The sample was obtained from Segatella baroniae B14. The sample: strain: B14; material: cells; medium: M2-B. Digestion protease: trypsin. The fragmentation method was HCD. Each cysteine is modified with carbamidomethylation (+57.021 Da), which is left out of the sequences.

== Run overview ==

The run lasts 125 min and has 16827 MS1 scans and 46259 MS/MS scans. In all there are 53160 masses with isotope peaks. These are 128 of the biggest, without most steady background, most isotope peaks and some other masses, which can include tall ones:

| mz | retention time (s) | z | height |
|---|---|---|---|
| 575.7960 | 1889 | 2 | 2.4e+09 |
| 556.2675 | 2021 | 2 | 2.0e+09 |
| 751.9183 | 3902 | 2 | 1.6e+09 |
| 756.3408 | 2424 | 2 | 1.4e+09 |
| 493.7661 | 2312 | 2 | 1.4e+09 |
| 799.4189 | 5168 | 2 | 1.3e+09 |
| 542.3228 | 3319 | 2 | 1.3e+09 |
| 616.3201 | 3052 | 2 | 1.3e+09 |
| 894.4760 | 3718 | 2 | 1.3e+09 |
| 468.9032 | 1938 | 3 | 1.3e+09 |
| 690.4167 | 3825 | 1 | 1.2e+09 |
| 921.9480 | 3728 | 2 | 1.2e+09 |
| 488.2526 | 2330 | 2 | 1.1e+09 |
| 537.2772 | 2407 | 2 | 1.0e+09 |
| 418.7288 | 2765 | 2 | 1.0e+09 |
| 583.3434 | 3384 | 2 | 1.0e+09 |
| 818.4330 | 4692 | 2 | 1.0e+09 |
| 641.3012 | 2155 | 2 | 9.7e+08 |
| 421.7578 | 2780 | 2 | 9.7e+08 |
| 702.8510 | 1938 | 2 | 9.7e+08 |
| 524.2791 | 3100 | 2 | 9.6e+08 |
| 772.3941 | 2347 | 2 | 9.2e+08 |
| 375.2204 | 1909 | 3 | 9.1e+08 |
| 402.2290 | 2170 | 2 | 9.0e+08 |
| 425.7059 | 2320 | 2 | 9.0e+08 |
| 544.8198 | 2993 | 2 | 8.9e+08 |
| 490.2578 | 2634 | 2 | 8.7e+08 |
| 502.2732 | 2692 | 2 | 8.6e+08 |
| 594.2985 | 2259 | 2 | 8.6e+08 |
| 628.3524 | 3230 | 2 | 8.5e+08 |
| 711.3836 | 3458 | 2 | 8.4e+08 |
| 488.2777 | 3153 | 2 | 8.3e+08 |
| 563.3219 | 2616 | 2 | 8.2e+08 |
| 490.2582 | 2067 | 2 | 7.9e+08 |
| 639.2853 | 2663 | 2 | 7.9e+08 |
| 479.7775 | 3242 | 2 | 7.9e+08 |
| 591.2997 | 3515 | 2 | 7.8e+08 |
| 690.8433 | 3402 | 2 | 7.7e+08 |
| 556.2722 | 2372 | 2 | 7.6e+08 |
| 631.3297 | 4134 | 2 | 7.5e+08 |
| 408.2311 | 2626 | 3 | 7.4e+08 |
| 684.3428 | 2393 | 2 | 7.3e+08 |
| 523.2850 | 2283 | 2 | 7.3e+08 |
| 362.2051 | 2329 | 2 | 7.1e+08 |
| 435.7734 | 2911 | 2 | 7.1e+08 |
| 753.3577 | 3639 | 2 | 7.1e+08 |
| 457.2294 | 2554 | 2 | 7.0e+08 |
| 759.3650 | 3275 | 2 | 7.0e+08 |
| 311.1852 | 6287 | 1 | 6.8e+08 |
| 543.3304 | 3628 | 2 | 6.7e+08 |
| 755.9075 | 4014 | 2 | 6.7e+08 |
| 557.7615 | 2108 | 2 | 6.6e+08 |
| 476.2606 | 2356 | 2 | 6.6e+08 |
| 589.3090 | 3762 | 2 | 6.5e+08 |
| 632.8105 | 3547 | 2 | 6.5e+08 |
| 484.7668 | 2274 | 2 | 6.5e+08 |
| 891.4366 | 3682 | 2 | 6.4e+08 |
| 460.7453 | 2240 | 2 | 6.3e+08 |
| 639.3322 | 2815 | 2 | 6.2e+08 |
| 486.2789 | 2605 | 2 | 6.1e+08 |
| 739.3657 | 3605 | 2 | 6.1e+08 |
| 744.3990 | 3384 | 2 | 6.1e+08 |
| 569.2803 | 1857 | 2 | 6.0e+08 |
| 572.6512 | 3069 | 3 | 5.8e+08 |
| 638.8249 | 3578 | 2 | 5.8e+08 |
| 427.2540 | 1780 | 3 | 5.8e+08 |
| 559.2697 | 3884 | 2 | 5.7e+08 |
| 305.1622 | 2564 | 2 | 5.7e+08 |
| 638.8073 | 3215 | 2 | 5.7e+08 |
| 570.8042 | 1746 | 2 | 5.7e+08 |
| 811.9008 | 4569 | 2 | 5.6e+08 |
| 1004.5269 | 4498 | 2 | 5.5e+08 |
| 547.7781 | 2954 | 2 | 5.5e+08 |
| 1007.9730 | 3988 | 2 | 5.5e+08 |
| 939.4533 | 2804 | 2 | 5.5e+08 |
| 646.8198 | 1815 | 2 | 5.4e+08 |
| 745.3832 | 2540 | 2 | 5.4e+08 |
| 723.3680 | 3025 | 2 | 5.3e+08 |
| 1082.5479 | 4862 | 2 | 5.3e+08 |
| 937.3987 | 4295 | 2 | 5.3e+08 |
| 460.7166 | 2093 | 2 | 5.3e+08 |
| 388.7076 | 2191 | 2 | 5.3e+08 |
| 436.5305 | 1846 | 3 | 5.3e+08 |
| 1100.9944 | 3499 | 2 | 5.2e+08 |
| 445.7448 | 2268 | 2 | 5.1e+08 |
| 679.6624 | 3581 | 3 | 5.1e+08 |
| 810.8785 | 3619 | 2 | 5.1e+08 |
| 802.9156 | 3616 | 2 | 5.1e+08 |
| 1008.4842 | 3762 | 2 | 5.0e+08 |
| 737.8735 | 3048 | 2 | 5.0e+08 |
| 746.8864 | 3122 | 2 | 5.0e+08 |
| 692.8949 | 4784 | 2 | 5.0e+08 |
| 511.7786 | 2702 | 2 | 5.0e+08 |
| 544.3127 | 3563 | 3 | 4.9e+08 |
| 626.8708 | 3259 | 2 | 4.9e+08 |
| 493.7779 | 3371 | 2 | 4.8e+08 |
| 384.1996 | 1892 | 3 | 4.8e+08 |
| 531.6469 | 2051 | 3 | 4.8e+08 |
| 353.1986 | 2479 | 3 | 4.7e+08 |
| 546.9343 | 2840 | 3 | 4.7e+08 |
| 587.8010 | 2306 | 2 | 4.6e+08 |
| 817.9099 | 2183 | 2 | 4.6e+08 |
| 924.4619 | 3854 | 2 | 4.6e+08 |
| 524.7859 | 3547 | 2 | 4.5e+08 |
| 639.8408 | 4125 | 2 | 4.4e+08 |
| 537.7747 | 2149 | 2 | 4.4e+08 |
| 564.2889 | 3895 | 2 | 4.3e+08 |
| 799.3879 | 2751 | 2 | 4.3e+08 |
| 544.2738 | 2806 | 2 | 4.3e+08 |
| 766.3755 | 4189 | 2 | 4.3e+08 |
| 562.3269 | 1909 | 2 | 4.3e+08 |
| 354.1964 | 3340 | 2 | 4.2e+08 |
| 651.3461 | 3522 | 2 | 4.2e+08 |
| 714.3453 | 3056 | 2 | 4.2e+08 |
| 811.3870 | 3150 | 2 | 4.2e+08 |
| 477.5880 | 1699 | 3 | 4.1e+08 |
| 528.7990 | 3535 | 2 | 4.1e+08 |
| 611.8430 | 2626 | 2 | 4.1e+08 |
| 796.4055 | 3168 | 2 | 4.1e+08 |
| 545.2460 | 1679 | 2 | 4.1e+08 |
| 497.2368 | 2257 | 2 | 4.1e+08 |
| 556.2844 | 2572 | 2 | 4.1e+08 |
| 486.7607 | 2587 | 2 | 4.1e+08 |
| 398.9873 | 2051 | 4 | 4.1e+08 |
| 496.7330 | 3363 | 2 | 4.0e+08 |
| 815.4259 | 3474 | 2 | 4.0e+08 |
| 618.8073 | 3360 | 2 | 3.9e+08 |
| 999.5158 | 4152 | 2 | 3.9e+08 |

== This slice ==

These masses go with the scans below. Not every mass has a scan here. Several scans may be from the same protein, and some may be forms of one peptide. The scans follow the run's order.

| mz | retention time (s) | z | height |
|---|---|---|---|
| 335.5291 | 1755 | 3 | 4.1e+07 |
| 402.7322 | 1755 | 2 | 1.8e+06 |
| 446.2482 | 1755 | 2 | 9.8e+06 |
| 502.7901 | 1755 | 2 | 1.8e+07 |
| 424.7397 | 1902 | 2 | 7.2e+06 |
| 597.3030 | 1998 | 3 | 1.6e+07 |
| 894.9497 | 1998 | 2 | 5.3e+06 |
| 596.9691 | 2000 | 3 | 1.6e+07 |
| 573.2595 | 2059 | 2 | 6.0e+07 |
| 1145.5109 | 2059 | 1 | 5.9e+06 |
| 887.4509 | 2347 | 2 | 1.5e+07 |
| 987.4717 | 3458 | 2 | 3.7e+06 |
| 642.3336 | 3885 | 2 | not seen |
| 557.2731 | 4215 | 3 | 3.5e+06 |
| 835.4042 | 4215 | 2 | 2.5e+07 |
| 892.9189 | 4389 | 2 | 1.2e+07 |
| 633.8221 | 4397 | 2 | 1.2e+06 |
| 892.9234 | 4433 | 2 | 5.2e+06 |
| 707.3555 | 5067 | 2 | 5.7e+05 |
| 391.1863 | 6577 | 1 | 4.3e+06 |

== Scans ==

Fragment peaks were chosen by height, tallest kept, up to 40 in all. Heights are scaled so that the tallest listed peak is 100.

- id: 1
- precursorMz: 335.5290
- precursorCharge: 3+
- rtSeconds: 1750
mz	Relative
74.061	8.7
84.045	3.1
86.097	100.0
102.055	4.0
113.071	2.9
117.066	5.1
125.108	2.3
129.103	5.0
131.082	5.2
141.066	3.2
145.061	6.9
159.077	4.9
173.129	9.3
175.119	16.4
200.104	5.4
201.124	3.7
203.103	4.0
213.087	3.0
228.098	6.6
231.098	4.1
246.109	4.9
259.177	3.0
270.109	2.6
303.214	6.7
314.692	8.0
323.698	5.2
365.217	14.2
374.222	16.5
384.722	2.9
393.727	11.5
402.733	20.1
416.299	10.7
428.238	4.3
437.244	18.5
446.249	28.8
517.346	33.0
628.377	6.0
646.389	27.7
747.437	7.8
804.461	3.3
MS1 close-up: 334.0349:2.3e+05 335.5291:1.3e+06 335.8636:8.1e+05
Assigned peaks:
175.119,y1 +R
303.214,y2 +K
416.299,y3 +L
517.346,y4 +T
259.177,y4²⁺
646.389,y5 +E
323.698,y5²⁺
747.437,y6 +T
374.222,y6²⁺
804.461,y7 +G
402.733,y7²⁺
446.249,y8²⁺ +S
201.124,b2 +LS
628.377,y5-H2O
314.692,y5-H2O²⁺
365.217,y6-H2O²⁺
393.727,y7-H2O²⁺
437.244,y8-H2O²⁺
173.129,a2
117.066,int SG-CO
131.082,int GT-CO
141.066,int GT-H2O
145.061,int SG
159.077,int GT
203.103,int TE-CO
213.087,int TE-H2O
228.098,int SGT-H2O
231.098,int TE
246.109,int SGT
74.061,immonium T
84.045,immonium E-H2O
86.097,immonium L/I
102.055,immonium E
Assignment: LSGTETLKR, probability 99%
From: Outer membrane protein transport protein (Ompp1/fadl/todx) (PBR_1255, D8DTK4, Segatella baroniae)

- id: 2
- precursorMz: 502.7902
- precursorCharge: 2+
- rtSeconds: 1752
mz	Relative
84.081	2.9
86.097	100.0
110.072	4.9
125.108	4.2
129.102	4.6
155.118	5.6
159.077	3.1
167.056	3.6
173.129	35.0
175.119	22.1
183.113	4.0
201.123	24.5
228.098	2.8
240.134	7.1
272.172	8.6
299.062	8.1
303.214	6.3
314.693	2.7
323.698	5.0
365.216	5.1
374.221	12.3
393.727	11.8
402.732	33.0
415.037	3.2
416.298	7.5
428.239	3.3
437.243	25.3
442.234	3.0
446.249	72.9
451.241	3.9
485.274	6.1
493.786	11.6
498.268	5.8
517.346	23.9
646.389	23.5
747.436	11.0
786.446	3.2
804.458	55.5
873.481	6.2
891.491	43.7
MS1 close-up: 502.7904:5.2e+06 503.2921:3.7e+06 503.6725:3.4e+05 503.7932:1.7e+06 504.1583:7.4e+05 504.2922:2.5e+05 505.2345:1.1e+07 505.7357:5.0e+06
Same neutral mass as scan 1, in a different charge state and at about the same time. Shared peaks include that scan's y4, y5, y5²⁺, y6, y6²⁺, y7, y7²⁺ and y8²⁺.
Assigned peaks:
175.119,y1 +R
303.214,y2 +K
416.298,y3 +L
517.346,y4 +T
646.389,y5 +E
323.698,y5²⁺
747.436,y6 +T
374.221,y6²⁺
804.458,y7 +G
402.732,y7²⁺
891.491,y8 +S
446.249,y8²⁺
201.123,b2 +LS
314.693,y5-H2O²⁺
365.216,y6-H2O²⁺
786.446,y7-H2O
393.727,y7-H2O²⁺
873.481,y8-H2O
437.243,y8-H2O²⁺
183.113,b2-H2O
240.134,b3-H2O
173.129,a2
493.786,parent-H2O²⁺
159.077,int GT
84.081,immonium K-NH3
86.097,immonium L/I
Assignment: LSGTETLKR, probability 99%
From: Outer membrane protein transport protein (Ompp1/fadl/todx) (PBR_1255, D8DTK4, Segatella baroniae)

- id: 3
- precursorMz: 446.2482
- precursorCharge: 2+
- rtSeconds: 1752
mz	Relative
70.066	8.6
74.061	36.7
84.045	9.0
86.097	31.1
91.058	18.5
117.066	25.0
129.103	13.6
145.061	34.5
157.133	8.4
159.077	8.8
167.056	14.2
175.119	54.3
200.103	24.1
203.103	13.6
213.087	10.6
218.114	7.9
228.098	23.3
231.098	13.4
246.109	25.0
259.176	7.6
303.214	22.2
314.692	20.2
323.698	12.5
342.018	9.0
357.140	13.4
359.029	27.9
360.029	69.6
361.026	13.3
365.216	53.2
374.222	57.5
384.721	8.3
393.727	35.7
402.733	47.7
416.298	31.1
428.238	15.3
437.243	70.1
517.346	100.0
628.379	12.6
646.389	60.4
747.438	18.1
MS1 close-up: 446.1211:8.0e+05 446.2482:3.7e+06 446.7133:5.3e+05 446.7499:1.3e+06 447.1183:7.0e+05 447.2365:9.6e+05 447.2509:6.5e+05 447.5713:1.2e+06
Against scan 1, the neutral mass is about 113.08 Da lighter. The two peak together, so the shorter may have broken off the longer in the ion source. The peaks in common include that scan's y3, y4, y4²⁺, y5, y5²⁺, y6, y6²⁺ and y7²⁺.
Assigned peaks:
175.119,y1 +R
303.214,y2 +K
416.298,y3 +L
517.346,y4 +T
259.176,y4²⁺
646.389,y5 +E
323.698,y5²⁺
747.438,y6 +T
374.222,y6²⁺
402.733,y7²⁺ +G
145.061,b2 +SG
246.109,b3 +T
628.379,y5-H2O
314.692,y5-H2O²⁺
365.216,y6-H2O²⁺
393.727,y7-H2O²⁺
228.098,b3-H2O
357.140,b4-H2O
117.066,a2
218.114,a3
437.243,parent-H2O²⁺
159.077,int GT
203.103,int TE-CO
213.087,int TE-H2O
231.098,int TE
74.061,immonium T
84.045,immonium E-H2O
86.097,immonium L/I
Assignment: SGTETLKR, probability 99%
From: Outer membrane protein transport protein (Ompp1/fadl/todx) (PBR_1255, D8DTK4, Segatella baroniae)

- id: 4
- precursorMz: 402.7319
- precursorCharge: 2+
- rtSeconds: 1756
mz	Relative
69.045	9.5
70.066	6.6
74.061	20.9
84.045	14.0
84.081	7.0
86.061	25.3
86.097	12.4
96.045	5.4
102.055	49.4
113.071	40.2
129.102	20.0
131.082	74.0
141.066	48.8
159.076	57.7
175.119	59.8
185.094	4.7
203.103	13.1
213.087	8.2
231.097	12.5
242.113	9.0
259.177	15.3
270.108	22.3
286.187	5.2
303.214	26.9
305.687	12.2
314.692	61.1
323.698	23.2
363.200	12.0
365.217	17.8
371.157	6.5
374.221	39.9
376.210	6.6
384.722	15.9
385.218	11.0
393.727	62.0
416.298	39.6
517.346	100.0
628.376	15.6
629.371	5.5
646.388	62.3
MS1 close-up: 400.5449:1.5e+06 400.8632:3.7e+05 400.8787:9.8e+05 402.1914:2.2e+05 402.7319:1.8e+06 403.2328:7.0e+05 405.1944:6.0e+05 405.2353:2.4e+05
Compared with scan 3, this peptide measures about 87.03 Da lighter. The two peak together, so the shorter may have broken off the longer in the ion source. Recurring here: that scan's y1, y2, y3, y4, y4²⁺, y5, y5²⁺ and y6²⁺. Shifted by that mass: that scan's b3 to 159.076 (b2 here).
Assigned peaks:
175.119,y1 +R
303.214,y2 +K
416.298,y3 +L
517.346,y4 +T
259.177,y4²⁺
646.388,y5 +E
323.698,y5²⁺
374.221,y6²⁺ +T
159.076,b2 +GT
286.187,y2-NH3
628.376,y5-H2O
314.692,y5-H2O²⁺
365.217,y6-H2O²⁺
141.066,b2-H2O
270.108,b3-H2O
371.157,b4-H2O
131.082,a2
393.727,parent-H2O²⁺
203.103,int TE-CO
213.087,int TE-H2O
231.097,int TE
74.061,immonium T
84.045,immonium E-H2O
84.081,immonium K-NH3
86.097,immonium L/I
102.055,immonium E
Assignment: GTETLKR, probability 99%
From: Outer membrane protein transport protein (Ompp1/fadl/todx) (PBR_1255, D8DTK4, Segatella baroniae)

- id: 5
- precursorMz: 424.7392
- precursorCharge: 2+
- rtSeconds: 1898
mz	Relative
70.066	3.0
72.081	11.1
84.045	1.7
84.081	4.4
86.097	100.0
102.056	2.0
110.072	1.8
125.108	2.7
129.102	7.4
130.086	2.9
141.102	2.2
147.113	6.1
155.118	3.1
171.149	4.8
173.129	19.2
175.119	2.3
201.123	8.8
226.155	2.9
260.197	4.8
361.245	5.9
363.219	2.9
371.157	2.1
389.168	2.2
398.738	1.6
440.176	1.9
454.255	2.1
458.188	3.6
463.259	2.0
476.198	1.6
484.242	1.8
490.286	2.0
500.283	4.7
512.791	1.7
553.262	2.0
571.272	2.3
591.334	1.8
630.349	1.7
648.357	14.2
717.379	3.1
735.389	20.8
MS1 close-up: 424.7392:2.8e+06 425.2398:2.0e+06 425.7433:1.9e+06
Against scan 1, the neutral mass is about 156.10 Da lighter. Shared peaks include scan 1's b2. Moved by the same mass: that scan's y2 to 147.113 (y1 here), y3 to 260.197 (y2 here), y4 to 361.245 (y3 here), y5 to 490.286 (y4 here), y6 to 591.334 (y5 here).
Assigned peaks:
147.113,y1 +K
260.197,y2 +L
361.245,y3 +T
490.286,y4 +E
591.334,y5 +T
648.357,y6 +G
735.389,y7 +S
201.123,b2 +LS
129.102,y1-H2O
130.086,y1-NH3
630.349,y6-H2O
717.379,y7-H2O
571.272,b6-H2O
173.129,a2
389.168,int GTET
84.045,immonium E-H2O
84.081,immonium K-NH3
86.097,immonium L/I
102.056,immonium E
Assignment: LSGTETLK, probability 99%
From: Outer membrane protein transport protein (Ompp1/fadl/todx) (PBR_1255, D8DTK4, Segatella baroniae)

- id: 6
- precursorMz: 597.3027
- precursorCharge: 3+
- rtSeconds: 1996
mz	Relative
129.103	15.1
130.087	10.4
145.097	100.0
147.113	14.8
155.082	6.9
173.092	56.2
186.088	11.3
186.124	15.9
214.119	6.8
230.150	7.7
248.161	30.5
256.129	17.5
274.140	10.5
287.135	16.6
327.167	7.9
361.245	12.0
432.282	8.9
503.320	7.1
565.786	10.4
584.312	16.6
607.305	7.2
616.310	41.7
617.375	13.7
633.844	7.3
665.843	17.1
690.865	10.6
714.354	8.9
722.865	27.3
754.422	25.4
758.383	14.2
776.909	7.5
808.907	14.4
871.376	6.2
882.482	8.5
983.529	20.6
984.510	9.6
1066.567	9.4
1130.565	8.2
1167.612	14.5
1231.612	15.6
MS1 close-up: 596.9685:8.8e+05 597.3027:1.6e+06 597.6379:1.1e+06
Assigned peaks:
147.113,y1 +K
248.161,y2 +T
361.245,y3 +L
432.282,y4 +A
503.320,y5 +A
754.422,y7 +HN
882.482,y8 +Q
983.529,y9 +T
1130.565,y10 +M(ox)
565.786,y10²⁺
1231.612,y11 +T
616.310,y11²⁺
665.843,y12²⁺ +V
722.865,y13²⁺ +N
758.383,y14²⁺ +A
808.907,y15²⁺ +T
173.092,b2 +TA
274.140,b3 +T
129.103,y1-H2O
130.087,y1-NH3
230.150,y2-H2O
1066.567,y10-CH4SO
1167.612,y11-CH4SO
584.312,y11-CH4SO²⁺
607.305,y11-H2O²⁺
633.844,y12-CH4SO²⁺
690.865,y13-CH4SO²⁺
714.354,y13-NH3²⁺
776.909,y15-CH4SO²⁺
155.082,b2-H2O
256.129,b3-H2O
327.167,b4-H2O
145.097,a2
186.088,int AN
186.124,int NV-CO
214.119,int NV
287.135,int TAN
Assignment: TATANVTM(ox)TQHNAALTK at M+1, probability 99%
From: Outer membrane lipoprotein carrier protein LolA (PBR_1471, D8DTI7, Segatella baroniae)

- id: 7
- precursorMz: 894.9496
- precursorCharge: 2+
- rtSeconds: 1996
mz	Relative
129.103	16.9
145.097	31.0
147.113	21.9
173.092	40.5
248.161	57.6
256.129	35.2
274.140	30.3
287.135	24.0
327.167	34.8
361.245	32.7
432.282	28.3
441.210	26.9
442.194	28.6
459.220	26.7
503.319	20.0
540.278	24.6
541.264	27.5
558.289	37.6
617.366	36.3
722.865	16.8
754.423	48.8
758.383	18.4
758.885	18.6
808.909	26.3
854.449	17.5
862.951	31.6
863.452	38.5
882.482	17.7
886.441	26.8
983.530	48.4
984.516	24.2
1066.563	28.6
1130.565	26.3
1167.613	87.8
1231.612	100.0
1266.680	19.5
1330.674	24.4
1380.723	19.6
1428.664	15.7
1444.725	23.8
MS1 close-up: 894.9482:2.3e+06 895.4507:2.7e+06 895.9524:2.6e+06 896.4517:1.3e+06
Assigned peaks:
147.113,y1 +K
248.161,y2 +T
361.245,y3 +L
432.282,y4 +A
503.319,y5 +A
617.366,y6 +N
754.423,y7 +H
882.482,y8 +Q
983.530,y9 +T
1130.565,y10 +M(ox)
1231.612,y11 +T
1330.674,y12 +V
1444.725,y13 +N
722.865,y13²⁺
758.383,y14²⁺ +A
808.909,y15²⁺ +T
173.092,b2 +TA
274.140,b3 +T
459.220,b5 +AN
558.289,b6 +V
1428.664,b14
129.103,y1-H2O
1066.563,y10-CH4SO
1167.613,y11-CH4SO
1266.680,y12-CH4SO
1380.723,y13-CH4SO
256.129,b3-H2O
327.167,b4-H2O
441.210,b5-H2O
442.194,b5-NH3
540.278,b6-H2O
541.264,b6-NH3
145.097,a2
862.951,parent-CH4SO²⁺
886.441,parent-NH3²⁺
287.135,int TAN
758.885,y14²⁺ isotope
863.452,parent-CH4SO²⁺ isotope
Assignment: TATANVTM(ox)TQHNAALTK, probability 99%
From: Outer membrane lipoprotein carrier protein LolA (PBR_1471, D8DTI7, Segatella baroniae)

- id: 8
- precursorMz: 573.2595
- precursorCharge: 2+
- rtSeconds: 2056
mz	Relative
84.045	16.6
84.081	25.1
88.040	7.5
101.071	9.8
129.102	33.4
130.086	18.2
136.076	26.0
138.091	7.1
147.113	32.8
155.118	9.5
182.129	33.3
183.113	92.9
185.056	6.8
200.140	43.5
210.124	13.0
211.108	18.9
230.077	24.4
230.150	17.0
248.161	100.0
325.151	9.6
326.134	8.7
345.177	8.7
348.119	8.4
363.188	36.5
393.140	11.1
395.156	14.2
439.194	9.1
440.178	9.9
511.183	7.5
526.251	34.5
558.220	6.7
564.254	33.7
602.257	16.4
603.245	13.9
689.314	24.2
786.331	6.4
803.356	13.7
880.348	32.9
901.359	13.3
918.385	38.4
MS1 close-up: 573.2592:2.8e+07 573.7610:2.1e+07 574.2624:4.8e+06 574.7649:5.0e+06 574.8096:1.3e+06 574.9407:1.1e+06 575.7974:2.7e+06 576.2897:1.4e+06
Assigned peaks:
147.113,y1 +K
248.161,y2 +T
363.188,y3 +D
526.251,y4 +Y
689.314,y5 +Y
803.356,y6 +N
918.385,y7 +D
129.102,y1-H2O
130.086,y1-NH3
230.150,y2-H2O
345.177,y3-H2O
786.331,y6-NH3
901.359,y7-NH3
210.124,b2-H2O
211.108,b2-NH3
325.151,b3-H2O
326.134,b3-NH3
439.194,b4-H2O
440.178,b4-NH3
602.257,b5-H2O
603.245,b5-NH3
880.348,b7-H2O
101.071,a1
200.140,a2
564.254,parent-H2O²⁺
230.077,int DN
393.140,int DNY
84.045,immonium Q-NH3
84.081,immonium K-NH3
88.040,immonium D
136.076,immonium Y
Assignment: QVDNYYDTK, probability 99%
From: Outer membrane protein transport protein (Ompp1/fadl/todx) (PBR_1255, D8DTK4, Segatella baroniae)

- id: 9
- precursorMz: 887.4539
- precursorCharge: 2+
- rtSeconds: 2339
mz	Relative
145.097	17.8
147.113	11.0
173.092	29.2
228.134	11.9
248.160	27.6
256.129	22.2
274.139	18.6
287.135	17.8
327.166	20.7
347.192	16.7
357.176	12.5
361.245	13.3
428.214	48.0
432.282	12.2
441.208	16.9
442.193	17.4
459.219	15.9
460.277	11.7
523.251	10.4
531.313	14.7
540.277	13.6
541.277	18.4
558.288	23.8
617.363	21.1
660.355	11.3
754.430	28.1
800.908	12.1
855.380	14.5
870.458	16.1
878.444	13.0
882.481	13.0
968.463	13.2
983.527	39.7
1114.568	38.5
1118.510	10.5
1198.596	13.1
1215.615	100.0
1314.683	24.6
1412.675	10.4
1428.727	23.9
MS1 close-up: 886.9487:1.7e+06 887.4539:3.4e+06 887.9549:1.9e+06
Assigned peaks:
147.113,y1 +K
248.160,y2 +T
361.245,y3 +L
432.282,y4 +A
617.363,y6 +NA
882.481,y8 +QH
983.527,y9 +T
1114.568,y10 +M
1215.615,y11 +T
1314.683,y12 +V
1428.727,y13 +N
800.908,y15²⁺ +TA
173.092,b2 +TA
274.139,b3 +T
459.219,b5 +AN
558.288,b6 +V
1198.596,y11-NH3
256.129,b3-H2O
327.166,b4-H2O
441.208,b5-H2O
442.193,b5-NH3
540.277,b6-H2O
145.097,a2
878.444,parent-NH3²⁺
287.135,int TAN
541.277,b6-H2O isotope
Assignment: TATANVTMTQHNAALTK at M+1, probability 99%
From: Outer membrane lipoprotein carrier protein LolA (PBR_1471, D8DTI7, Segatella baroniae)

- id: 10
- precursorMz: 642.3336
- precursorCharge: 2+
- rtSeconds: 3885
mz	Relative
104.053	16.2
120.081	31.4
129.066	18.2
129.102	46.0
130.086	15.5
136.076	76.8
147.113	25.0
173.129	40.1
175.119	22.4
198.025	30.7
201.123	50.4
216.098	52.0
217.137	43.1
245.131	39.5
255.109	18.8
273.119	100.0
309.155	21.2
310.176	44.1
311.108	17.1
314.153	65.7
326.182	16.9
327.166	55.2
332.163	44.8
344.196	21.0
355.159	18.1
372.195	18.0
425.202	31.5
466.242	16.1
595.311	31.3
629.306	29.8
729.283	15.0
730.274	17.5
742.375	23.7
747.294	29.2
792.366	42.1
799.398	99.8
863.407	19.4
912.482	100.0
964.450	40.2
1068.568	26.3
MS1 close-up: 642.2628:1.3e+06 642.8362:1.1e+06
Assigned peaks:
147.113,y1 +K
310.176,y2 +Y
425.202,y3 +D
595.311,y5 +GI
742.375,y6 +F
799.398,y7 +G
912.482,y8 +I
1068.568,y10 +GV
216.098,b2 +TN
273.119,b3 +G
129.102,y1-H2O
130.086,y1-NH3
255.109,b3-H2O
355.159,b4-NH3
120.081,immonium F
136.076,immonium Y
Assignment: TNGVIGFGIDYK, probability 99%
From: Outer membrane protein transport protein (Ompp1/fadl/todx) (PBR_1255, D8DTK4, Segatella baroniae)

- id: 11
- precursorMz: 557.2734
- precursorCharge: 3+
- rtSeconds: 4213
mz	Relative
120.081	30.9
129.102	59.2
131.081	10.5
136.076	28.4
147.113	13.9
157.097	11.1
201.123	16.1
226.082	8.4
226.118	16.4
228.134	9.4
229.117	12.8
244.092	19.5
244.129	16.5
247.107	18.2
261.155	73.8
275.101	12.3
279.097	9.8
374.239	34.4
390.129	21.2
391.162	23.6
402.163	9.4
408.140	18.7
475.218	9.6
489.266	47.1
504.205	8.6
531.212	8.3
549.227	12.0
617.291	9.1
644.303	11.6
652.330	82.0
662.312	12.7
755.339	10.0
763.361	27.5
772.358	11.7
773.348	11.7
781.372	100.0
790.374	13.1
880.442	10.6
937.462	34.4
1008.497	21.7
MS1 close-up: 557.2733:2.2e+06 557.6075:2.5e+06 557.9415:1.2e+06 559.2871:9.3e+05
Assigned peaks:
147.113,y1 +K
261.155,y2 +N
131.081,y2²⁺
374.239,y3 +I
489.266,y4 +D
652.330,y5 +Y
781.372,y6 +E
880.442,y7 +V
937.462,y8 +G
1008.497,y9 +A
402.163,b4
549.227,b5 +F
662.312,b6 +L
790.374,b8 +AG
129.102,y1-H2O
244.129,y2-NH3
763.361,y6-H2O
644.303,b6-H2O
772.358,b8-H2O
773.348,b8-NH3
157.097,int GV
201.123,int VE-CO
226.082,int NE-H2O
228.134,int IN
229.117,int VE
244.092,int NE
279.097,int YD
390.129,int EYD-H2O
391.162,int NEF
408.140,int EYD
120.081,immonium F
136.076,immonium Y
Assignment: GTNEFLAGVEYDINK, probability 99%
From: Outer membrane protein transport protein (Ompp1/fadl/todx) (PBR_1255, D8DTK4, Segatella baroniae)

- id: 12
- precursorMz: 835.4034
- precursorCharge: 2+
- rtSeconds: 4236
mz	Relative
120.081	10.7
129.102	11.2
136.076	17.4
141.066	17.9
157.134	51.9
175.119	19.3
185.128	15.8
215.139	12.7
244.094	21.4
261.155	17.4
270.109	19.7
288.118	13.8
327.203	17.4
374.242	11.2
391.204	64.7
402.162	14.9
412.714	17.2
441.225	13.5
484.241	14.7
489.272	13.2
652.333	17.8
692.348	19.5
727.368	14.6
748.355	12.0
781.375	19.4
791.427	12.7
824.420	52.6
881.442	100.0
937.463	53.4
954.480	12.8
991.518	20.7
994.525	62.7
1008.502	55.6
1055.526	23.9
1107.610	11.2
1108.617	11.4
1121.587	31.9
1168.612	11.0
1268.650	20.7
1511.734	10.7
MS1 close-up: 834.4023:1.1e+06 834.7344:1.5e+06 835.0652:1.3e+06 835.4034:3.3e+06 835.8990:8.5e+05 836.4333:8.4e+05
The same neutral mass as scan 11, in a different charge state and at about the same time. The peaks in common include that scan's b4, y2, y3, y4, y5, y6, y8 and y9.
Assigned peaks:
261.155,y2 +NK
374.242,y3 +I
489.272,y4 +D
652.333,y5 +Y
781.375,y6 +E
937.463,y8 +GV
1008.502,y9 +A
1121.587,y10 +L
1268.650,y11 +F
1511.734,y13 +NE
402.162,b4
129.102,y1-H2O
141.066,b2-H2O
120.081,immonium F
136.076,immonium Y
Assignment: GTNEFLAGVEYDINK, probability 90%; alternatively GTENFLAGVEYDINK, probability 5%
From: Outer membrane protein transport protein (Ompp1/fadl/todx) (PBR_1255, D8DTK4, Segatella baroniae)
Looks chimeric with: GTELTITYVGMIPM(ox)K (2+, m/z 835.43): b3 288.118, y3 391.204, y6 692.348, y8 954.480, y9 1055.526, y10 1168.612

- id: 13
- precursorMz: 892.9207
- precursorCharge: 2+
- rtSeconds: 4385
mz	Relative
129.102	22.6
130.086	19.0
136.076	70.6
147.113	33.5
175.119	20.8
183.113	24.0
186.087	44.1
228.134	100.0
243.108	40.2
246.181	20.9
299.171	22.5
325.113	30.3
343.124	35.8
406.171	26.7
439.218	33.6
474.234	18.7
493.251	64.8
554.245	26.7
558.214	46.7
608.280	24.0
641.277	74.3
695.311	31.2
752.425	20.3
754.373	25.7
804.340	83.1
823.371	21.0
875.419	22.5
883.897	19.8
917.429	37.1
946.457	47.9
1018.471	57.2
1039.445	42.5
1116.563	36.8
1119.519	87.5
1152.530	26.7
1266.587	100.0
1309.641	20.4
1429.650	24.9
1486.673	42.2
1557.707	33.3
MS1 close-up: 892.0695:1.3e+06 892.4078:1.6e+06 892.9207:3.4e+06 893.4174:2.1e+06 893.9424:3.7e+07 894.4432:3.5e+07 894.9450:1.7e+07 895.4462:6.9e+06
Assigned peaks:
147.113,y1 +K
439.218,y3 +YE
554.245,y4 +D
641.277,y5 +S
804.340,y6 +Y
917.429,y7 +L
1018.471,y8 +T
1119.519,y9 +T
1266.587,y10 +F
1429.650,y11 +Y
1486.673,y12 +G
1557.707,y13 +A
228.134,b2 +IN
299.171,b3 +A
129.102,y1-H2O
130.086,y1-NH3
186.087,int NA
243.108,int NAG
406.171,int NAGY
136.076,immonium Y
Assignment: INAGYFTTLYSDYEK, probability 99%
From: Outer membrane protein transport protein (Ompp1/fadl/todx) (PBR_1255, D8DTK4, Segatella baroniae)

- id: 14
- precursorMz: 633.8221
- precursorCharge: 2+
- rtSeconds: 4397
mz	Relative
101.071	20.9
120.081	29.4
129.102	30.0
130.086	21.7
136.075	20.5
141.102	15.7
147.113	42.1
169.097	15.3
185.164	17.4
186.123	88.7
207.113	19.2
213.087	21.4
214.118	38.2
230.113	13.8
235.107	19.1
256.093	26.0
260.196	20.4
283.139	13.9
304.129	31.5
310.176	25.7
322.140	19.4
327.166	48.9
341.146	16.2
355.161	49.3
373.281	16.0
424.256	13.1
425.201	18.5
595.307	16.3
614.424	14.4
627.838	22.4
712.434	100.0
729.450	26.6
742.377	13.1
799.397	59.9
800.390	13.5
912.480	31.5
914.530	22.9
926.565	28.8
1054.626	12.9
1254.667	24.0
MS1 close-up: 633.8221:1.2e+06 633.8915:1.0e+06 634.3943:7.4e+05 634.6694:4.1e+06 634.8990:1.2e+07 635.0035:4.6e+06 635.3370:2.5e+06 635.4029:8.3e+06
Relative to scan 10, this peptide measures about 17.02 Da lighter. Shared peaks include that scan's y1, y2, y3, y5, y6, y7 and y8. Moved by the same mass: that scan's b3 to 256.093.
Assigned peaks:
147.113,y1 +K
310.176,y2 +Y
425.201,y3 +D
595.307,y5 +GI
742.377,y6 +F
799.397,y7 +G
912.480,y8 +I
256.093,b3 +TN(-nh3)G
355.161,b4 +V
129.102,y1-H2O
130.086,y1-NH3
327.166,a4
120.081,immonium F
136.075,immonium Y
Assignment: TN(-nh3)GVIGFGIDYK, probability 70%
From: Outer membrane protein transport protein (Ompp1/fadl/todx) (PBR_1255, D8DTK4, Segatella baroniae), if the peptide is right

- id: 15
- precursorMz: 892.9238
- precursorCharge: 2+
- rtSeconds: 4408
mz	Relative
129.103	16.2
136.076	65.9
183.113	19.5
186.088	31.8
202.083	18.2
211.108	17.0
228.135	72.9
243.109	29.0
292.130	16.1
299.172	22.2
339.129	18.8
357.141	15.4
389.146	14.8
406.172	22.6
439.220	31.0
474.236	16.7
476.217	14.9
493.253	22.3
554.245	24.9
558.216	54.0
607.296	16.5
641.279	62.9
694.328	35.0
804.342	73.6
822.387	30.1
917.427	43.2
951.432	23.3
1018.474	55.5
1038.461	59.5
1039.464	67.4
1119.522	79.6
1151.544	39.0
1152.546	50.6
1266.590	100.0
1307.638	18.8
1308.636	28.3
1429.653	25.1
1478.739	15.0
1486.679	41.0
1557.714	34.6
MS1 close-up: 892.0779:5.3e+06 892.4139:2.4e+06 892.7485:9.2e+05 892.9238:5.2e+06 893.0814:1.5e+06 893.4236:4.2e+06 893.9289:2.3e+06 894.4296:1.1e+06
Same precursor as scan 13 and at about the same time. Recurring here: that scan's y6, y7, y8, y9, y10, y11, y12 and y13.
Assigned peaks:
439.220,y3 +YEK
554.245,y4 +D
641.279,y5 +S
804.342,y6 +Y
917.427,y7 +L
1018.474,y8 +T
1119.522,y9 +T
1266.590,y10 +F
1429.653,y11 +Y
1486.679,y12 +G
1557.714,y13 +A
228.135,b2 +IN
299.172,b3 +A
129.103,y1-H2O
211.108,b2-NH3
186.088,int NA
243.109,int NAG
292.130,int AGY
406.172,int NAGY
136.076,immonium Y
Assignment: INAGYFTTLYSDYEK, probability 99%
From: Outer membrane protein transport protein (Ompp1/fadl/todx) (PBR_1255, D8DTK4, Segatella baroniae)

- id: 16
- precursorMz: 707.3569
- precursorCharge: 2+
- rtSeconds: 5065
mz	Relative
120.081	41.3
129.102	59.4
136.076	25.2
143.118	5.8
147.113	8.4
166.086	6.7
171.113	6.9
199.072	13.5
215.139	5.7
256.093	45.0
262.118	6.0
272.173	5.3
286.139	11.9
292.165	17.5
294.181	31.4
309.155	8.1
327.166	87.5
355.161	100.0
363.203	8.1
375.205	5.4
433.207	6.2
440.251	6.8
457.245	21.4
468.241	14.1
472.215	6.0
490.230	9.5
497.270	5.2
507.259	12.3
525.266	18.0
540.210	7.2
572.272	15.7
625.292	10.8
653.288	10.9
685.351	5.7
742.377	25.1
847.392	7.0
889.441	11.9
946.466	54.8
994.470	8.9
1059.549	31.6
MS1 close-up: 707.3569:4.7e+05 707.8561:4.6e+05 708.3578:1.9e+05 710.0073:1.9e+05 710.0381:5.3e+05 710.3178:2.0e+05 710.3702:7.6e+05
Assigned peaks:
166.086,y1 +F
294.181,y2 +K
457.245,y3 +Y
572.272,y4 +D
685.351,y5 +I
742.377,y6 +G
889.441,y7 +F
946.466,y8 +G
1059.549,y9 +I
199.072,b2 +TN(-nh3)
256.093,b3 +G
355.161,b4 +V
468.241,b5 +I
525.266,b6 +G
507.259,b6-H2O
327.166,a4
440.251,a5
497.270,a6
143.118,int IG-CO
171.113,int IG
262.118,int GFG
286.139,int GID
292.165,int YK
375.205,int IGFG
433.207,int FGID
120.081,immonium F
136.076,immonium Y
Assignment: TN(-nh3)GVIGFGIDYKF, probability 75%
From: Outer membrane protein transport protein (Ompp1/fadl/todx) (PBR_1255, D8DTK4, Segatella baroniae), if the peptide is right

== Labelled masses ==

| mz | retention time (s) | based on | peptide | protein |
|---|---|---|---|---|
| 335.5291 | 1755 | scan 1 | LSGTETLKR | Outer membrane protein transport protein (Ompp1/fadl/todx) (D8DTK4) |
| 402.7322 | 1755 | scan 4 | GTETLKR | Outer membrane protein transport protein (Ompp1/fadl/todx) (D8DTK4) |
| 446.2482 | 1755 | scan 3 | SGTETLKR | Outer membrane protein transport protein (Ompp1/fadl/todx) (D8DTK4) |
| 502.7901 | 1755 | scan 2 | LSGTETLKR | Outer membrane protein transport protein (Ompp1/fadl/todx) (D8DTK4) |
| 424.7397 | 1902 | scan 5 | LSGTETLK | Outer membrane protein transport protein (Ompp1/fadl/todx) (D8DTK4) |
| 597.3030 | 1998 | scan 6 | TATANVTM(ox)TQHNAALTK at M+1 | Outer membrane lipoprotein carrier protein LolA (D8DTI7) |
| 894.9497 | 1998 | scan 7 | TATANVTM(ox)TQHNAALTK | Outer membrane lipoprotein carrier protein LolA (D8DTI7) |
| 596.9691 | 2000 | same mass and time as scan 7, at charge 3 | TATANVTM(ox)TQHNAALTK | Outer membrane lipoprotein carrier protein LolA (D8DTI7) |
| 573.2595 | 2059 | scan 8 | QVDNYYDTK | Outer membrane protein transport protein (Ompp1/fadl/todx) (D8DTK4) |
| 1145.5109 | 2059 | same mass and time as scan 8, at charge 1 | QVDNYYDTK | Outer membrane protein transport protein (Ompp1/fadl/todx) (D8DTK4) |
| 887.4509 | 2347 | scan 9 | TATANVTMTQHNAALTK at M+1 | Outer membrane lipoprotein carrier protein LolA (D8DTI7) |
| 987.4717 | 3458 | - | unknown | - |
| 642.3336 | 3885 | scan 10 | TNGVIGFGIDYK | Outer membrane protein transport protein (Ompp1/fadl/todx) (D8DTK4) |
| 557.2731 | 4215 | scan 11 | GTNEFLAGVEYDINK | Outer membrane protein transport protein (Ompp1/fadl/todx) (D8DTK4) |
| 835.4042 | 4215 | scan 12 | GTNEFLAGVEYDINK | Outer membrane protein transport protein (Ompp1/fadl/todx) (D8DTK4) |
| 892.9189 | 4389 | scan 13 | INAGYFTTLYSDYEK | Outer membrane protein transport protein (Ompp1/fadl/todx) (D8DTK4) |
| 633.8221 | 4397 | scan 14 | TN(-nh3)GVIGFGIDYK (uncertain) | Outer membrane protein transport protein (Ompp1/fadl/todx) (D8DTK4), if the peptide is right |
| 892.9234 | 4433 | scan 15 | INAGYFTTLYSDYEK | Outer membrane protein transport protein (Ompp1/fadl/todx) (D8DTK4) |
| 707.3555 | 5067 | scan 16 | TN(-nh3)GVIGFGIDYKF (uncertain) | Outer membrane protein transport protein (Ompp1/fadl/todx) (D8DTK4), if the peptide is right |
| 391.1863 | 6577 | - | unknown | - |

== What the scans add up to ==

- Scans 1, 2, 3, 4, 5, 8, 10, 11, 12, 13 and 15: 8 peptides of Outer membrane protein transport protein (Ompp1/fadl/todx) (PBR_1255, D8DTK4, Segatella baroniae). These scans cover residues 321-335 and 381-425 of its 426 residues. Scans 14 and 16 may belong here too.